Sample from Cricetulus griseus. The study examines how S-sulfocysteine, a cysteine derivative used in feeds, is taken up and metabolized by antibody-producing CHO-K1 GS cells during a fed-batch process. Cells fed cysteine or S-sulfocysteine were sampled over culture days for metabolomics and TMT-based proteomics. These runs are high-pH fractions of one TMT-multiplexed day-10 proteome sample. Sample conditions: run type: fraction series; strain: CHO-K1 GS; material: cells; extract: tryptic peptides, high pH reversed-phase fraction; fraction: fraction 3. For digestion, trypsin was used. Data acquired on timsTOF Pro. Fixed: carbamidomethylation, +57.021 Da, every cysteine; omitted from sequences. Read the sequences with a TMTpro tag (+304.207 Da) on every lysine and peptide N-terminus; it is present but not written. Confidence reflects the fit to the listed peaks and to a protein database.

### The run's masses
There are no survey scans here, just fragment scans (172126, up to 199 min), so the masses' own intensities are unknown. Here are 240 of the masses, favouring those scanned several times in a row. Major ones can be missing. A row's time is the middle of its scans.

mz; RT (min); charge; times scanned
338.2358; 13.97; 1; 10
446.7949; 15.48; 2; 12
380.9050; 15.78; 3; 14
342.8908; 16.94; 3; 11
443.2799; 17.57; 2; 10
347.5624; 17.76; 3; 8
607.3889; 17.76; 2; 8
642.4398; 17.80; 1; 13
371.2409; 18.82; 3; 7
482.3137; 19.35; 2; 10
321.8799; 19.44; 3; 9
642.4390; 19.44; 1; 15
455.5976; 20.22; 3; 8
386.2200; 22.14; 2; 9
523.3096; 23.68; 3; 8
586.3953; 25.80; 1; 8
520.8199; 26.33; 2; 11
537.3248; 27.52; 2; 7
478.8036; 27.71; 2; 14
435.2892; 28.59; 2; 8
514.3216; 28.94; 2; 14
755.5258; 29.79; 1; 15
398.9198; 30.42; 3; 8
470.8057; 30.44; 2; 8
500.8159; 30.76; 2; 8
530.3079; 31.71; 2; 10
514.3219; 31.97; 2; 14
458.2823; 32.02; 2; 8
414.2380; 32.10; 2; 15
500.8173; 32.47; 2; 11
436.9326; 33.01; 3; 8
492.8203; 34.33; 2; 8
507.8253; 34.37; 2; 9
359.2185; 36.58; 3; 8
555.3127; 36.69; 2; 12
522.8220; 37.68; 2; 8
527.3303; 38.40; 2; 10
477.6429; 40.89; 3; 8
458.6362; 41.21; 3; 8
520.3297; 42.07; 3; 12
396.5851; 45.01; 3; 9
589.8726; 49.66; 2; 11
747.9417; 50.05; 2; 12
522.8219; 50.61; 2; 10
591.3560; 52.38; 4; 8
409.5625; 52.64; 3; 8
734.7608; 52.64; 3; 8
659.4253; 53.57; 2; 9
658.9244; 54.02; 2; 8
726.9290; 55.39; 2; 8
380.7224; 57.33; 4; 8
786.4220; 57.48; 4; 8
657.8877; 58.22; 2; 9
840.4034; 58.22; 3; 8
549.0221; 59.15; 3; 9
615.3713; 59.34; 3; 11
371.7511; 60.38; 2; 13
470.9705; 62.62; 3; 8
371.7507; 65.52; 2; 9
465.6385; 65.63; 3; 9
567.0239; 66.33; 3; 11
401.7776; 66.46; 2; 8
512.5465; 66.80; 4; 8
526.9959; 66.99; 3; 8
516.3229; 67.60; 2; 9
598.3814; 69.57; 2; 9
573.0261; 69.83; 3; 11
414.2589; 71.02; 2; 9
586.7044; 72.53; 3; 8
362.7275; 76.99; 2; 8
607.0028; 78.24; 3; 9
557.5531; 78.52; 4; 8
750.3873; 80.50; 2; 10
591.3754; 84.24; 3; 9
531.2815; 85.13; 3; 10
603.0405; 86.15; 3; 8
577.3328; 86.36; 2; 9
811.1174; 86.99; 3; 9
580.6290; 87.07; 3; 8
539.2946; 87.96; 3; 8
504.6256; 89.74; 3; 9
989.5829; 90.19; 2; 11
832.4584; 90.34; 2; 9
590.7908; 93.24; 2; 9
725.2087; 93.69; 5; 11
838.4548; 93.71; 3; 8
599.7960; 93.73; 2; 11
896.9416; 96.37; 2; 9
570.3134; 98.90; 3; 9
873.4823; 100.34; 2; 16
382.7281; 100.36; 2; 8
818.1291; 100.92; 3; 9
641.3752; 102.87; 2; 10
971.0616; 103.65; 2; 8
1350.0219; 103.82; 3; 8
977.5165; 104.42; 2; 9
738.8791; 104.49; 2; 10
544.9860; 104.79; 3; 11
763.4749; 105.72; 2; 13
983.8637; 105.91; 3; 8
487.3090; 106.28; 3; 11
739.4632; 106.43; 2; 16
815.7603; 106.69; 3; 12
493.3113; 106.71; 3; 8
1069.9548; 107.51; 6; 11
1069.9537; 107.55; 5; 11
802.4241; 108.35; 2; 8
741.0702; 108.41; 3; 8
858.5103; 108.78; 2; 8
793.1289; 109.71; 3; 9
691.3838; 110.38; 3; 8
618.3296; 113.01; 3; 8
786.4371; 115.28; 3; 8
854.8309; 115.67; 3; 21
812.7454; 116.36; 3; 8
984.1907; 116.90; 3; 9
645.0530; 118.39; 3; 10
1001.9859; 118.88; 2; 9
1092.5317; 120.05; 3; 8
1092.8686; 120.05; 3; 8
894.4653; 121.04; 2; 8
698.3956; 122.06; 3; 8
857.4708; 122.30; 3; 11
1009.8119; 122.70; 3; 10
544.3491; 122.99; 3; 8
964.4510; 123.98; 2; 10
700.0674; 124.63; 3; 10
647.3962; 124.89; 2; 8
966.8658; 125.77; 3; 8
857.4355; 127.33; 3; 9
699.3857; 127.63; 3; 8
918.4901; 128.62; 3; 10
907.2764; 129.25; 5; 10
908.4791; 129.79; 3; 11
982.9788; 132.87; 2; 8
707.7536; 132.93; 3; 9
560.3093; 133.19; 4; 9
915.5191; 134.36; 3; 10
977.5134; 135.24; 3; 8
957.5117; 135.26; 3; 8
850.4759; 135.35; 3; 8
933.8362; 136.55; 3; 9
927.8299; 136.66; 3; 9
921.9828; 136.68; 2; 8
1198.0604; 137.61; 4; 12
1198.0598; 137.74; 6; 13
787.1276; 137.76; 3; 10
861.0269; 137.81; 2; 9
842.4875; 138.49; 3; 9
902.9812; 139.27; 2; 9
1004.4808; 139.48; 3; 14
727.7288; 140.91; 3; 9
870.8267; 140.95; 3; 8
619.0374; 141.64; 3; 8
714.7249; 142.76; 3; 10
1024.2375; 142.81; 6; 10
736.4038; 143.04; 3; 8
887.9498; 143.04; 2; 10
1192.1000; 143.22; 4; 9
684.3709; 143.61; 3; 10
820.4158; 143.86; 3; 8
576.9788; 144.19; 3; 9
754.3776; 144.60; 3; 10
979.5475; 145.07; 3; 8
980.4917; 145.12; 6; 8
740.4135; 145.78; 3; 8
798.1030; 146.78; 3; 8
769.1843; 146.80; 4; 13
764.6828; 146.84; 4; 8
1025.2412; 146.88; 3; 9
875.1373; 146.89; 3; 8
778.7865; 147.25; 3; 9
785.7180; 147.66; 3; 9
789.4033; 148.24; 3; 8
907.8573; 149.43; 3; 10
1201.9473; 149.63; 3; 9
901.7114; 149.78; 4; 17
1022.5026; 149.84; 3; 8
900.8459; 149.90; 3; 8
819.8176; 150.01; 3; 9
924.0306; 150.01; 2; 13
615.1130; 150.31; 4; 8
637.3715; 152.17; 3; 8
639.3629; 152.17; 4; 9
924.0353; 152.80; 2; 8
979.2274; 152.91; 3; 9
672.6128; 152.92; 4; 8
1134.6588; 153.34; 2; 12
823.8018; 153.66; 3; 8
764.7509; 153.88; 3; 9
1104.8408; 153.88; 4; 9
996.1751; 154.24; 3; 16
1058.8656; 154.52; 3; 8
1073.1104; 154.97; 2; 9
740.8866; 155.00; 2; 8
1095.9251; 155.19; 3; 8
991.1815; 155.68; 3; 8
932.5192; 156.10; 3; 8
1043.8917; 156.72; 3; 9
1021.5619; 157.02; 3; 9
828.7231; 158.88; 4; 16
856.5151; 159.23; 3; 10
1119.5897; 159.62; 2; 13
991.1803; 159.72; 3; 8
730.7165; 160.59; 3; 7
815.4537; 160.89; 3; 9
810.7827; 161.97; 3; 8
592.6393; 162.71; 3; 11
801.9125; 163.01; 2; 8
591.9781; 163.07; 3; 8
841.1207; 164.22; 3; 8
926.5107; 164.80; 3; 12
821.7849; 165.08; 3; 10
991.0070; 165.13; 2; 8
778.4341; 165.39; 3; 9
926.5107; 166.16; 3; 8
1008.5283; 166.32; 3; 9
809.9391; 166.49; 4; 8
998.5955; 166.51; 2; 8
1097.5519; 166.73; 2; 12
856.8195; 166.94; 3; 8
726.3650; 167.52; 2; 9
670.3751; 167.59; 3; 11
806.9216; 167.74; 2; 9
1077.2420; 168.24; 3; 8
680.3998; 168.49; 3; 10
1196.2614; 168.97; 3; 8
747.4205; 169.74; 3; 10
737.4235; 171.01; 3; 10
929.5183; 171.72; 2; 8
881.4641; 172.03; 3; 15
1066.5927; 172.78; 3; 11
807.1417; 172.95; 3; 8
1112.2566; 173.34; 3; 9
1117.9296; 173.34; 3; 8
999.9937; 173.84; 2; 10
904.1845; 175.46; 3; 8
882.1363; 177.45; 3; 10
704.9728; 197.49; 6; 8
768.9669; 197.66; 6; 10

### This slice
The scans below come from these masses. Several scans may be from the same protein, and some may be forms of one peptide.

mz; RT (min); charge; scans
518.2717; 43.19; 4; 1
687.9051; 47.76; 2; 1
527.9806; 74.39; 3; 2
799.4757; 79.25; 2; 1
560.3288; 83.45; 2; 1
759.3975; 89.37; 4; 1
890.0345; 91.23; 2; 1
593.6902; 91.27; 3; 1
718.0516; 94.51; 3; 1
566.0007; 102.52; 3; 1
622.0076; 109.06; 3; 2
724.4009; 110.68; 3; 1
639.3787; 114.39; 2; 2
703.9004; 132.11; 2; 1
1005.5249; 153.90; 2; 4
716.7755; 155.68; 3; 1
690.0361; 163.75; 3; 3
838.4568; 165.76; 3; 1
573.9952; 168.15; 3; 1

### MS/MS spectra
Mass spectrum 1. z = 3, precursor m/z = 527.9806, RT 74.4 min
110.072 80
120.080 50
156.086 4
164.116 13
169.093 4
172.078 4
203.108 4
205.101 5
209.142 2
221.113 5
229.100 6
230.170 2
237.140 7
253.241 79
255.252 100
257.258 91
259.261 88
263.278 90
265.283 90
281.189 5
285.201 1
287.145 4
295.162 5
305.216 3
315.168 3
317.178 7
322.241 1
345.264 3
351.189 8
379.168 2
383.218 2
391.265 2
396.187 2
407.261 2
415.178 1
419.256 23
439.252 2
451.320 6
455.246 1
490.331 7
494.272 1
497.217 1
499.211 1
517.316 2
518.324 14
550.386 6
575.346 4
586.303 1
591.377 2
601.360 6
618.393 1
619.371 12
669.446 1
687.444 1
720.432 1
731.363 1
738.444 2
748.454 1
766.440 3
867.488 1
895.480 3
Matched peaks: 451.320 (y1 +K) | 550.386 (y2 +V) | 687.444 (y3 +H) | 419.256 (b1 +N) | 518.324 (b2 +V) | 619.371 (b3 +T) | 766.440 (b4 +F) | 895.480 (b5 +E) | 601.360 (b3-H2O) | 391.265 (a1) | 490.331 (a2) | 591.377 (a3) | 738.444 (a4) | 867.488 (a5) | 110.072 (Imm-H) | 120.080 (Imm-F) | 305.216 (cleaved tag)
Best match: NVTFEHVK
Estimated probability: 99%
Source protein: ATP-dependent zinc metalloprotease YME1L1 (Yme1l1, A0A9J7FM77)

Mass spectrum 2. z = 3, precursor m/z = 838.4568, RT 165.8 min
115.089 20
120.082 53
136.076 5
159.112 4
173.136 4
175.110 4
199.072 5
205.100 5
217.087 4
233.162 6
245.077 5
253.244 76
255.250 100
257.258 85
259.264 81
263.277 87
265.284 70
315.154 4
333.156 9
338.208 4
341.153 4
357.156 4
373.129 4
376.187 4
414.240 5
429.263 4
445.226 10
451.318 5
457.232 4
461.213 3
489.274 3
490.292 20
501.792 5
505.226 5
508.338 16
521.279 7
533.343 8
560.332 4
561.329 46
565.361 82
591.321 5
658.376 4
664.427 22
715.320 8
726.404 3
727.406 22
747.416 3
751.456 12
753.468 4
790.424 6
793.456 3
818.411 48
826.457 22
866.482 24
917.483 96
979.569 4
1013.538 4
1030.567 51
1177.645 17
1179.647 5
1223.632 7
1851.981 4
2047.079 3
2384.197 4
Matched peaks: 451.318 (y1 +K) | 508.338 (y2 +G) | 565.361 (y3 +G) | 664.427 (y4 +V) | 751.456 (y5 +S) | 866.482 (y6 +D) | 979.569 (y7 +L) | 1223.632 (y9 +DE) | 490.292 (b2 +AN) | 561.329 (b3 +A) | 658.376 (b4 +P) | 818.411 (b5 +C) | 917.483 (b6 +V) | 1030.567 (b7 +I) | 790.424 (y12-NH3^2) | 1013.538 (b7-NH3) | 245.077 (internal-DE) | 357.156 (internal-PCV) | 376.187 (internal-FID) | 505.226 (internal-FIDE) | 120.082 (Imm-F)
Best match: ANAPCVIFIDELDSVGGK
Estimated probability: 99%
Source protein: ATP-dependent zinc metalloprotease YME1L1 (Yme1l1, A0A9J7FM77)

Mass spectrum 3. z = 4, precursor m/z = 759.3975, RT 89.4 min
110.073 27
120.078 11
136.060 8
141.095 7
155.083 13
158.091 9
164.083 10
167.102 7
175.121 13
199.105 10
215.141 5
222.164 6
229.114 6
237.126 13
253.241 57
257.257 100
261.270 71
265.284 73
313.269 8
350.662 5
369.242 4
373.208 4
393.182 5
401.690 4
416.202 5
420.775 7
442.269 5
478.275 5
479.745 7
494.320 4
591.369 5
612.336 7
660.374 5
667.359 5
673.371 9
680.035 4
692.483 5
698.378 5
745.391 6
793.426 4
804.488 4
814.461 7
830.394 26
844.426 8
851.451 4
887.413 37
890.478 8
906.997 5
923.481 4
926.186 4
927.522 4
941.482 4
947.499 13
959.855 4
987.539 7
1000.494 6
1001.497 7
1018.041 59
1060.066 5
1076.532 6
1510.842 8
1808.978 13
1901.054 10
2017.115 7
Matched peaks: 175.121 (y1 +R) | 793.426 (y7) | 890.478 (y8 +P) | 947.499 (y9 +G) | 1076.532 (y10 +E) | 1808.978 (y14) | 1018.041 (y16^2 +PE) | 442.269 (b1 +H) | 830.394 (b4 +CNN) | 887.413 (b5 +G) | 1000.494 (b6 +I) | 158.091 (y1-NH3) | 110.073 (Imm-H) | 120.078 (Imm-F) | 1001.497 (b6+i)
Best match: HCNNGIPENSKVEGPAFTDAIR
Estimated probability: 90%
Source protein: Niban apoptosis regulator 2 (Niban2, A0A8C2M9G1)

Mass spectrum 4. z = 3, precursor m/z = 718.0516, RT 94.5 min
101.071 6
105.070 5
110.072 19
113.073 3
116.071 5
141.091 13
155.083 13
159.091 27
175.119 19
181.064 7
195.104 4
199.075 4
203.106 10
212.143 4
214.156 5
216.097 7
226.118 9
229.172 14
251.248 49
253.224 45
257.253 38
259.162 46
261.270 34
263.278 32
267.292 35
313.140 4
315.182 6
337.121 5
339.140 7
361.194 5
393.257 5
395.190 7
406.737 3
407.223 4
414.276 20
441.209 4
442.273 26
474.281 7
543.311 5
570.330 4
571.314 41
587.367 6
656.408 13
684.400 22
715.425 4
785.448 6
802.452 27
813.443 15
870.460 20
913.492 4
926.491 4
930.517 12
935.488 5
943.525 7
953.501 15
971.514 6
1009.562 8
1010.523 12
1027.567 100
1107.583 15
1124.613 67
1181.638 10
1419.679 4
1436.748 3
Matched peaks: 175.119 (y1 +R) | 361.194 (y2 +W) | 474.281 (y3 +L) | 587.367 (y4 +L) | 715.425 (y5 +Q) | 802.452 (y6 +S) | 930.517 (y7 +Q) | 1027.567 (y8 +P) | 1124.613 (y9 +P) | 1181.638 (y10 +G) | 442.273 (b1 +H) | 571.314 (b2 +E) | 684.400 (b3 +I) | 813.443 (b4 +E) | 407.223 (b4^2) | 870.460 (b5 +G) | 971.514 (b6 +T) | 570.330 (y4-NH3) | 913.492 (y7-NH3) | 1009.562 (y8-H2O) | 953.501 (b6-H2O) | 1010.523 (b7-H2O) | 1107.583 (b8-H2O) | 414.276 (a1) | 656.408 (a3) | 785.448 (a4) | 155.083 (internal-GP) | 216.097 (internal-QS) | 226.118 (internal-PQ) | 441.209 (internal-PQSQ) | 101.071 (Imm-Q) | 110.072 (Imm-H) | 159.091 (Imm-W)
Best match: HEIEGTGPPQSQLLWR
Estimated probability: 99%
Source protein: Niban apoptosis regulator 2 (Niban2, A0A8C2M9G1)

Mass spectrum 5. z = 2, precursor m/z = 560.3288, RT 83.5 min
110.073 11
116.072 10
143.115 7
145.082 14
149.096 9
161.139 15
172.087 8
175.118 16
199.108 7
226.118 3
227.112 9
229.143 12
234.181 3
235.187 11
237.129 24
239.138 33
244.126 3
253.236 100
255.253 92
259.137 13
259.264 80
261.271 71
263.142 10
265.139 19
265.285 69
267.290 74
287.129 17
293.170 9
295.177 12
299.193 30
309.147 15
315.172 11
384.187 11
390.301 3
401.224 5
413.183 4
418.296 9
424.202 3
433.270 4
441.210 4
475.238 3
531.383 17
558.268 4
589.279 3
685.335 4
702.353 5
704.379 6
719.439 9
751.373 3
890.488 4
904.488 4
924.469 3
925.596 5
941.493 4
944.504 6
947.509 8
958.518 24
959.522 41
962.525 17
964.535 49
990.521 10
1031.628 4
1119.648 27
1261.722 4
Matched peaks: 175.118 (y1 +R) | 589.279 (y5) | 702.353 (y6 +L) | 418.296 (b1 +I) | 531.383 (b2 +L) | 719.439 (b4 +MG) | 287.129 (y2-NH3) | 384.187 (y3-NH3) | 441.210 (y4-NH3) | 685.335 (y6-NH3) | 390.301 (a1) | 1119.648 (precursor)
Best match: ILMGPER
Estimated probability: 90%
Source protein: ATP-dependent zinc metalloprotease YME1L1 (Yme1l1, A0A9J7FM77)

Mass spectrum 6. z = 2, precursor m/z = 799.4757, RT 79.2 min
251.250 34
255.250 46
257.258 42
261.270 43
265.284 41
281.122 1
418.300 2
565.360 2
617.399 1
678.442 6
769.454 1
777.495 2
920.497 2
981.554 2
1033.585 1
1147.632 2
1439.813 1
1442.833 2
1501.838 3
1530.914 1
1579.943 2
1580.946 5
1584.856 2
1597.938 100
Matched peaks: 565.360 (y2 +NK) | 678.442 (y3 +I) | 981.554 (y6 +TSD) | 418.300 (b1 +L) | 617.399 (b3 +AQ) | 920.497 (b6 +TSD) | 1033.585 (b7 +I) | 1147.632 (b8 +N) | 1597.938 (precursor)
Best match: LAQTSDINK
Estimated probability: 90%
Source protein: Rho GTPase-activating protein 17 (Arhgap17, A0A9J7JL81)

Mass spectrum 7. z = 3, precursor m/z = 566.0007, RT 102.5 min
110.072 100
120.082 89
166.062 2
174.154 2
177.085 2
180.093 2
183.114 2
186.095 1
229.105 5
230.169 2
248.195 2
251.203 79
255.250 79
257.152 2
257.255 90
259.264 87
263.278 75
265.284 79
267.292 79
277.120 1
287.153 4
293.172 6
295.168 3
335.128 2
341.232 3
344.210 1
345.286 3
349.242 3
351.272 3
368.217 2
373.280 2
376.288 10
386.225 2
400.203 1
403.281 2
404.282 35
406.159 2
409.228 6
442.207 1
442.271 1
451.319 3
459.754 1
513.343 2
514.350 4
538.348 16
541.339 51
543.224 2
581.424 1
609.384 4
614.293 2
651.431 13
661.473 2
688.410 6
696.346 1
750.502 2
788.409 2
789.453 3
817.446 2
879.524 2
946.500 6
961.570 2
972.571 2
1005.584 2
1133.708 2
Matched peaks: 451.319 (y1 +K) | 538.348 (y2 +S) | 651.431 (y3 +L) | 750.502 (y4 +V) | 404.282 (b1 +V) | 541.339 (b2 +H) | 688.410 (b3 +F) | 817.446 (b4 +E) | 409.228 (b4^2) | 946.500 (b5 +E) | 376.288 (a1) | 513.343 (a2) | 789.453 (a4) | 406.159 (internal-FEE) | 110.072 (Imm-H) | 120.082 (Imm-F)
Best match: VHFEEVLSK
Estimated probability: 99%
Source protein: Niban apoptosis regulator 2 (Niban2, A0A8C2M9G1)

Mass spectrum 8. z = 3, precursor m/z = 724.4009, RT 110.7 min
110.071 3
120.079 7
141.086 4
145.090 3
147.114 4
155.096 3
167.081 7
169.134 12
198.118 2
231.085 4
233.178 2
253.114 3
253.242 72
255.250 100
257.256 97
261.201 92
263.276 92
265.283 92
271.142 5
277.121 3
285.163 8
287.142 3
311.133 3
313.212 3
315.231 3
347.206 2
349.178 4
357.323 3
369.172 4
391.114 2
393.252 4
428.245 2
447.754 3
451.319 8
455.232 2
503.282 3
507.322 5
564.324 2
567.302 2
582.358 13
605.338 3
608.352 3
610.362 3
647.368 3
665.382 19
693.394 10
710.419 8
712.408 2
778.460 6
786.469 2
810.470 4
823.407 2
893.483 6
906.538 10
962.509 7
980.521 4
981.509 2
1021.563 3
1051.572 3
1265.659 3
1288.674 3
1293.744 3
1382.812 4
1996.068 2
Matched peaks: 451.319 (y1 +K) | 582.358 (y2 +M) | 710.419 (y3 +Q) | 906.538 (y5 +PV) | 1021.563 (y6 +D) | 608.352 (b3 +TTT) | 665.382 (b4 +G) | 778.460 (b5 +L) | 893.483 (b6 +D) | 980.521 (b7 +S) | 1265.659 (b10 +AVD) | 693.394 (y3-NH3) | 647.368 (b4-H2O) | 962.509 (b7-H2O)
Best match: TTTGLDSAVDPVQMK
Estimated probability: 90%
Source protein: ATP-dependent zinc metalloprotease YME1L1 (Yme1l1, A0A9J7FM77)

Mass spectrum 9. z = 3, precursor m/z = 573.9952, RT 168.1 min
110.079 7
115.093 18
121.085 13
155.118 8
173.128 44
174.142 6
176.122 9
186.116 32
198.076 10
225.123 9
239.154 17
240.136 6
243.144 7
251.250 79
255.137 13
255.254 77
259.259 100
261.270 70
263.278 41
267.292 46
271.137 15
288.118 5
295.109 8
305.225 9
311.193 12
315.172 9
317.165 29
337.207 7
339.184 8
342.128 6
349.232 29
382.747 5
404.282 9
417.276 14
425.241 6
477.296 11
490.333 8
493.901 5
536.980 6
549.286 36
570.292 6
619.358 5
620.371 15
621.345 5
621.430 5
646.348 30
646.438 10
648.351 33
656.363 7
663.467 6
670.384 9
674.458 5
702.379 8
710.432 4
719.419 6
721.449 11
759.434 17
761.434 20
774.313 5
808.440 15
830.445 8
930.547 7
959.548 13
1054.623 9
Matched peaks: 646.348 (y5) | 759.434 (y6 +L) | 959.548 (y8 +SL) | 549.286 (b2 +ED) | 648.351 (b3 +V) | 761.434 (b4 +L) | 1054.623 (y9-H2O)
Best match: EDVLSLLETLQR
Estimated probability: 90%
Source protein: Fanconi anemia group D2 protein isoform X1 (Fancd2, A0A9J7GFM5)

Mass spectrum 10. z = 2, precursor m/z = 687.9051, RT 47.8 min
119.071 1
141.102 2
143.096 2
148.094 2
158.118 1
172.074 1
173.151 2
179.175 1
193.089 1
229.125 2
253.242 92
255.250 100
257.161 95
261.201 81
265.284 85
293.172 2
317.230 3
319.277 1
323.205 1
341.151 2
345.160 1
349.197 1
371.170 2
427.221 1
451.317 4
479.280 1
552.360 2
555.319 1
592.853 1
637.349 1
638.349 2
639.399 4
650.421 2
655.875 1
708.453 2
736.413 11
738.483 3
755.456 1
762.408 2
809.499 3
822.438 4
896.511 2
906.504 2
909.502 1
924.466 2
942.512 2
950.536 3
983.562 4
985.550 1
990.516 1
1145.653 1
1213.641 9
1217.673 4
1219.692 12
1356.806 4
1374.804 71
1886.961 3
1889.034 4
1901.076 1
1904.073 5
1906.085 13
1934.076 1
Matched peaks: 451.317 (y1 +K) | 552.360 (y2 +T) | 639.399 (y3 +S) | 809.499 (y5 +AV) | 983.562 (y7 +SS) | 479.280 (b2 +SS) | 637.349 (b4 +SA) | 736.413 (b5 +V) | 1374.804 (precursor)
Best match: SSSAVSTK
Estimated probability: 90%
Source protein: Fanconi anemia group D2 protein isoform X1 (Fancd2, A0A9J7GFM5)

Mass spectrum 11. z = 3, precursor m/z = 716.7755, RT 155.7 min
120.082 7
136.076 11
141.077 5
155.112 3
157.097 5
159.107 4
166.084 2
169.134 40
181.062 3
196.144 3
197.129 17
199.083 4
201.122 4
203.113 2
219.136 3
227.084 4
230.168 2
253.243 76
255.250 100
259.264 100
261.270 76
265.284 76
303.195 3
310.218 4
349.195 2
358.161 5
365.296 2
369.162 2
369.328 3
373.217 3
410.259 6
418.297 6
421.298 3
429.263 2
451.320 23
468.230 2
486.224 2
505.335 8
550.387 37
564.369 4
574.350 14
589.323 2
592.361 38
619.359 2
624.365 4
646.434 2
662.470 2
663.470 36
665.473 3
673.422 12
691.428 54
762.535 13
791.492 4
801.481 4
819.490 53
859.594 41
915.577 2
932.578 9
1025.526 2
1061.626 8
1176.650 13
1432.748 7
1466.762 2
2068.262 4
Matched peaks: 451.320 (y1 +K) | 550.387 (y2 +V) | 663.470 (y3 +I) | 762.535 (y4 +V) | 859.594 (y5 +P) | 418.297 (b1 +L) | 505.335 (b2 +S) | 592.361 (b3 +S) | 691.428 (b4 +V) | 819.490 (b5 +Q) | 932.578 (b6 +L) | 1061.626 (b7 +E) | 1176.650 (b8 +D) | 646.434 (y3-NH3) | 574.350 (b3-H2O) | 673.422 (b4-H2O) | 801.481 (b5-H2O) | 564.369 (a3) | 791.492 (a5) | 358.161 (internal-LED)
Best match: LSSVQLEDLPVIVK
Estimated probability: 99%
Source protein: Fanconi anemia group D2 protein isoform X1 (Fancd2, A0A9J7GFM5)

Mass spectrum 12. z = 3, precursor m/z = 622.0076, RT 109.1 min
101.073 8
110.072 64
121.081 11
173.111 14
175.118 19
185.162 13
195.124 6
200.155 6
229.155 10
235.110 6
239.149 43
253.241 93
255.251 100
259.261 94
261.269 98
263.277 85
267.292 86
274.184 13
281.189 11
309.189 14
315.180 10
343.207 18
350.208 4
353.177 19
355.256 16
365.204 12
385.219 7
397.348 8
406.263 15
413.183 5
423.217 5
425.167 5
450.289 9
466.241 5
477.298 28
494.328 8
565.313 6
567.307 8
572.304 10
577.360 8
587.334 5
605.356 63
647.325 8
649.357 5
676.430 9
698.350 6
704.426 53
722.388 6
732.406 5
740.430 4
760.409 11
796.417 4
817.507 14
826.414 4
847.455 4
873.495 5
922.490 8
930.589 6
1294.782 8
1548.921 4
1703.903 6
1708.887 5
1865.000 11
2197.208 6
Matched peaks: 175.118 (y1 +R) | 274.184 (y2 +V) | 649.357 (y11^2) | 567.307 (b2 +FD) | 698.350 (b3 +M) | 826.414 (b4 +Q) | 722.388 (y6-NH3)
Best match: FDMQVTVPRPDVR
Estimated probability: 90%
Source protein: ATP-dependent zinc metalloprotease YME1L1 (Yme1l1, A0A9J7FM77)

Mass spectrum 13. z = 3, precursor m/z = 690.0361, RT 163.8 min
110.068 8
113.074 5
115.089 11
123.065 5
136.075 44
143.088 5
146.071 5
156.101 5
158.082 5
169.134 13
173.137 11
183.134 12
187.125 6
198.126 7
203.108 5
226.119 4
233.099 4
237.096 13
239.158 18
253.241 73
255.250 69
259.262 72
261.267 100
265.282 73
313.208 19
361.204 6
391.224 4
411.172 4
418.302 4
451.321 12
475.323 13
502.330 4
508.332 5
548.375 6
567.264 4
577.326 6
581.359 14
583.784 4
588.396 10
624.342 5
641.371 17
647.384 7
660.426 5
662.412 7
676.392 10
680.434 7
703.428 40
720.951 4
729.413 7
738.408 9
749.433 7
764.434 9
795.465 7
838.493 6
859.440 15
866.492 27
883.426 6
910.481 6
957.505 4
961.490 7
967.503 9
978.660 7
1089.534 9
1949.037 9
Matched peaks: 641.371 (y5) | 859.440 (y7 +MS) | 1089.534 (y9 +ET) | 475.323 (b2 +GI) | 588.396 (b3 +L) | 703.428 (b4 +D) | 866.492 (b5 +Y) | 624.342 (y5-NH3) | 838.493 (a5) | 136.075 (Imm-Y)
Best match: GILDYLETMSPQQIR
Estimated probability: 99%
Source protein: Fanconi anemia group D2 protein isoform X1 (Fancd2, A0A9J7GFM5)

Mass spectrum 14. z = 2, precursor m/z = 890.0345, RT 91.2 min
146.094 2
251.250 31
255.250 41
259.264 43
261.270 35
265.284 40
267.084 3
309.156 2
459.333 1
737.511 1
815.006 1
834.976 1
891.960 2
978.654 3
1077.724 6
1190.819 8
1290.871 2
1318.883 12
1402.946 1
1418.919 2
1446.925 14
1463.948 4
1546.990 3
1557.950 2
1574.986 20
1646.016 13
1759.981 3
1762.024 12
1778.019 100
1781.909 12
Matched peaks: 737.511 (b1 +K) | 978.654 (b3 +IQ) | 1077.724 (b4 +V) | 1190.819 (b5 +L) | 1318.883 (b6 +Q) | 1446.925 (b7 +Q) | 1574.986 (b8 +Q) | 1646.016 (b9 +A) | 1557.950 (b8-NH3) | 815.006 (b9-NH3^2) | 1290.871 (a6) | 1546.990 (a8)
Best match: KIQVLQQQAD
Estimated probability: 99%
Source protein: Tubulin alpha-1B chain (H671_xg20191, A0A061HUU1)

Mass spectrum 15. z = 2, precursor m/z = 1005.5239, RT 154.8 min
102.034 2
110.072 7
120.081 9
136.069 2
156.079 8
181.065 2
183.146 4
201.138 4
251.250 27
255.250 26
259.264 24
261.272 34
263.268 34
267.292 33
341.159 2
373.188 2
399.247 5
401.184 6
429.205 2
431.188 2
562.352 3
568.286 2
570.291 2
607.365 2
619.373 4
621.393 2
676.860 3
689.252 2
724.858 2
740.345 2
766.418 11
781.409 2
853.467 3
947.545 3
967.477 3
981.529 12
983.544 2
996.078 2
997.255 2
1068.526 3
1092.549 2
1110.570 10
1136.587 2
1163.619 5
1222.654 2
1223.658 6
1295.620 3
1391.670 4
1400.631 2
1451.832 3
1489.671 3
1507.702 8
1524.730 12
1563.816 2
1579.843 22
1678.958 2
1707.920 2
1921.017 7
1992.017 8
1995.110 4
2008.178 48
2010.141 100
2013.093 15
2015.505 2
Matched peaks: 1391.670 (y13) | 562.352 (b3 +GTV) | 619.373 (b4 +G) | 853.467 (b6 +FS) | 981.529 (b8 +GA) | 1110.570 (b9 +E) | 1223.658 (b10 +L) | 1579.843 (b13 +ENL) | 1921.017 (b16 +VNQ) | 1092.549 (b9-H2O) | 120.081 (Imm-F)
Best match: GTVGFSGAELENLVNQA
Estimated probability: 85%
Source protein: ATP-dependent zinc metalloprotease YME1L1 (Yme1l1, A0A9J7FM77)

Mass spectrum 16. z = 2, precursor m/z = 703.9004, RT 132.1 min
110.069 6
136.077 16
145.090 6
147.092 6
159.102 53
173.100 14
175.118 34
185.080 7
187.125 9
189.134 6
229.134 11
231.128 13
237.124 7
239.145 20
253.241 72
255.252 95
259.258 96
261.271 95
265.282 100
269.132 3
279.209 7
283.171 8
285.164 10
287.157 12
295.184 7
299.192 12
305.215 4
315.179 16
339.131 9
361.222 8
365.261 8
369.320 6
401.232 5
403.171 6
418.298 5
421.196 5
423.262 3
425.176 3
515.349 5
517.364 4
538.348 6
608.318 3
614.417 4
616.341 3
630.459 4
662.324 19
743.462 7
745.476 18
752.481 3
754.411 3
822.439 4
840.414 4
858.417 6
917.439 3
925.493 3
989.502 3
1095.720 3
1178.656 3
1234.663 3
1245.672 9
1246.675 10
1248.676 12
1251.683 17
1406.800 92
Matched peaks: 175.118 (y1 +R) | 361.222 (y3 +SV) | 662.324 (y5 +WD) | 989.502 (y8 +VLD) | 418.298 (b1 +L) | 517.364 (b2 +V) | 630.459 (b3 +L) | 745.476 (b4 +D) | 1406.800 (precursor) | 305.215 (cleaved tag)
Best match: LVLDWDSVR
Estimated probability: 90%
Source protein: Rho GTPase-activating protein 17 (Arhgap17, A0A9J7JL81)

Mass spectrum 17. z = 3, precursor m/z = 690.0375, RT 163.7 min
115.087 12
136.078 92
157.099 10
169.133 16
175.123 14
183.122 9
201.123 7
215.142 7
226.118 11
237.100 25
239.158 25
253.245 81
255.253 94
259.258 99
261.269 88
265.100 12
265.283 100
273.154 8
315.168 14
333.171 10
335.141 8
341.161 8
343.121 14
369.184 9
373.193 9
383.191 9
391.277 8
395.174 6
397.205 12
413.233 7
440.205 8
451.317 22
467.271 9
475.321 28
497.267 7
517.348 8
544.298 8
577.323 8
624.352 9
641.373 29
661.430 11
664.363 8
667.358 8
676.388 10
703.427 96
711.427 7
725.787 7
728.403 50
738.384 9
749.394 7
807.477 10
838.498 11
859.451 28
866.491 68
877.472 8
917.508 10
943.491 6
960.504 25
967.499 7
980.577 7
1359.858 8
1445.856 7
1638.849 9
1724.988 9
The same precursor as scan 13 and at about the same time. Shared peaks include scan 13's b2, b4, b5, y5 and y7.
Matched peaks: 641.373 (y5) | 728.403 (y6 +S) | 859.451 (y7 +M) | 960.504 (y8 +T) | 475.321 (b2 +GI) | 703.427 (b4 +LD) | 866.491 (b5 +Y) | 624.352 (y5-NH3) | 838.498 (a5) | 136.078 (Imm-Y)
Best match: GILDYLETMSPQQIR
Estimated probability: 99%
Source protein: Fanconi anemia group D2 protein isoform X1 (Fancd2, A0A9J7GFM5)

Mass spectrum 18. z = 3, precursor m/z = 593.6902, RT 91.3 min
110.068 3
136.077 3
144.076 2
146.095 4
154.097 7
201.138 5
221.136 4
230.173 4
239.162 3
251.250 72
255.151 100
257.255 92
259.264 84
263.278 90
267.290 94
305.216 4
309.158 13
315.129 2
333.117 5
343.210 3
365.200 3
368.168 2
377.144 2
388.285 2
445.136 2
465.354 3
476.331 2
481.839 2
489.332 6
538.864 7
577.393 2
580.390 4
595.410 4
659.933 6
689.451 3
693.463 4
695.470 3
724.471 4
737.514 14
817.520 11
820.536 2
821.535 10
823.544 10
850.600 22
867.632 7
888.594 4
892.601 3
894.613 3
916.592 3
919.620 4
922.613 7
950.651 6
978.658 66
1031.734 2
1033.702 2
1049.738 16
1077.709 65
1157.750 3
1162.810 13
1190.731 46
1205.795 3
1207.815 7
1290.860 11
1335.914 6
Same neutral mass as scan 14, at another charge and at about the same time. Shared peaks include scan 14's b1, b3 and b4.
Matched peaks: 737.514 (b1 +K) | 850.600 (b2 +I) | 978.658 (b3 +Q) | 1077.709 (b4 +V) | 659.933 (b6^2 +LQ) | 315.129 (y3-H2O) | 950.651 (a3) | 305.216 (cleaved tag)
Best match: KIQVLQQQAD
Estimated probability: 90%
Source protein: Tubulin alpha-1B chain (H671_xg20191, A0A061HUU1)

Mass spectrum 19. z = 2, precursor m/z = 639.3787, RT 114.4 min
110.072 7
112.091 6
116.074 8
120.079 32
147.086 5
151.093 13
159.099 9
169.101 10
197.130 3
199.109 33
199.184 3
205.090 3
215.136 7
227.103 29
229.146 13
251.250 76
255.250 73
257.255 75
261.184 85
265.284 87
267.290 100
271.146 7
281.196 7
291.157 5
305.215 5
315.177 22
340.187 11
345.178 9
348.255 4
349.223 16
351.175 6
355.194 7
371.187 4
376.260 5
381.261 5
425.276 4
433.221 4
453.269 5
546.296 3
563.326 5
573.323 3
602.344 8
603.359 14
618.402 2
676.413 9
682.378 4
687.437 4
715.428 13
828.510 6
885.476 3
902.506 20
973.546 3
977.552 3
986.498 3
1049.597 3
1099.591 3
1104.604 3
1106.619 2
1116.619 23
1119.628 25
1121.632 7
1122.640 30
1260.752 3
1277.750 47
Matched peaks: 563.326 (y5) | 676.413 (y6 +L) | 902.506 (y8 +PE) | 602.344 (b3 +APE) | 715.428 (b4 +L) | 828.510 (b5 +L) | 433.221 (y4-NH3) | 546.296 (y5-NH3) | 885.476 (y8-NH3) | 348.255 (a1) | 687.437 (a4) | 1277.750 (precursor) | 120.079 (Imm-F) | 305.215 (cleaved tag)
Best match: APELLFGAR
Estimated probability: 90%
Source protein: Cyclin-dependent kinase 7 (Cdk7, A0A9J7FDV1)

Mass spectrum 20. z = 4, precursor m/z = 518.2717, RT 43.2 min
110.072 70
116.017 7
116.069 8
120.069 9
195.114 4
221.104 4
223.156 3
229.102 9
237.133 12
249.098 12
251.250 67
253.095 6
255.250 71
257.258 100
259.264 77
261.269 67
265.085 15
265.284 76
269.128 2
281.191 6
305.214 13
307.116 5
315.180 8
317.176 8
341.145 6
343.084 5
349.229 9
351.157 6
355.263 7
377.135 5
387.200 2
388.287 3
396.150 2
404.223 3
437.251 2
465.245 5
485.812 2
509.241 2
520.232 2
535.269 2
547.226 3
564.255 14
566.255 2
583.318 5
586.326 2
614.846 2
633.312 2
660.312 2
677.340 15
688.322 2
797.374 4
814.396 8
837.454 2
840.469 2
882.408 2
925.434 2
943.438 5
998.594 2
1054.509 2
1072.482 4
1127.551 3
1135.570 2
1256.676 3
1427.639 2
Matched peaks: 404.223 (y3 +TQR) | 564.255 (y4 +C) | 677.340 (y5 +L) | 814.396 (y6 +H) | 943.438 (y7 +E) | 1072.482 (y8 +E) | 465.245 (b1 +C) | 998.594 (b3 +TK) | 1256.676 (b5 +EE) | 387.200 (y3-NH3) | 547.226 (y4-NH3) | 660.312 (y5-NH3) | 797.374 (y6-NH3) | 925.434 (y7-H2O) | 437.251 (a1) | 110.072 (Imm-H) | 305.214 (cleaved tag)
Best match: CTKEEHLCTQR
Estimated probability: 99%
Source protein: Tubulin alpha-1B chain (H671_xg20191, A0A061HUU1)

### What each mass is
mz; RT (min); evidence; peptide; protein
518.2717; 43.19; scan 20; CTKEEHLCTQR; Tubulin alpha-1B chain (A0A061HUU1)
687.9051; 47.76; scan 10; SSSAVSTK; Fancd2
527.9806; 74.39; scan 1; NVTFEHVK; Yme1l1
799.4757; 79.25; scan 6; LAQTSDINK; Arhgap17
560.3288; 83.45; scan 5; ILMGPER; Yme1l1
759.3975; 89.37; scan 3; HCNNGIPENSKVEGPAFTDAIR; Niban2
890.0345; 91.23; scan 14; KIQVLQQQAD; Tubulin alpha-1B chain (A0A061HUU1)
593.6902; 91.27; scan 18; KIQVLQQQAD; Tubulin alpha-1B chain (A0A061HUU1)
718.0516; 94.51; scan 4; HEIEGTGPPQSQLLWR; Niban2
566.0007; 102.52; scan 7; VHFEEVLSK; Niban2
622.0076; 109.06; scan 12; FDMQVTVPRPDVR; Yme1l1
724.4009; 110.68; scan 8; TTTGLDSAVDPVQMK; Yme1l1
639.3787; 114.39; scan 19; APELLFGAR; Cdk7
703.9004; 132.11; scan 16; LVLDWDSVR; Arhgap17
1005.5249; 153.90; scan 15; GTVGFSGAELENLVNQA; Yme1l1
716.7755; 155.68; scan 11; LSSVQLEDLPVIVK; Fancd2
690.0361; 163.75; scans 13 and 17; GILDYLETMSPQQIR; Fancd2
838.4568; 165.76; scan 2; ANAPCVIFIDELDSVGGK; Yme1l1
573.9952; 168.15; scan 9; EDVLSLLETLQR; Fancd2

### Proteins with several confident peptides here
- Scans 1, 2, 5, 8, 12 and 15: 6 peptides of ATP-dependent zinc metalloprotease YME1L1 (Yme1l1, A0A9J7FM77). These scans cover residues 270-292, 379-396, 448-460, 487-503 and 527-533 of its 723 residues.
- Scans 3, 4 and 7: 3 peptides of Niban apoptosis regulator 2 (Niban2, A0A8C2M9G1). These scans cover residues 46-61, 193-214 and 285-293 of its 748 residues.
- Scans 6 and 16: 2 peptides of Rho GTPase-activating protein 17 (Arhgap17, A0A9J7JL81). These scans cover residues 144-152 and 424-432 of its 881 residues.
- Scans 9, 10, 11, 13 and 17: 4 peptides of Fanconi anemia group D2 protein isoform X1 (Fancd2, A0A9J7GFM5). These scans cover residues 270-283, 516-530, 852-859 and 1340-1351 of its 1470 residues.
- Scans 14, 18 and 20: 2 peptides of Tubulin alpha-1B chain (H671_xg20191, A0A061HUU1). These scans cover residues 370-379 and 581-591 of its 603 residues.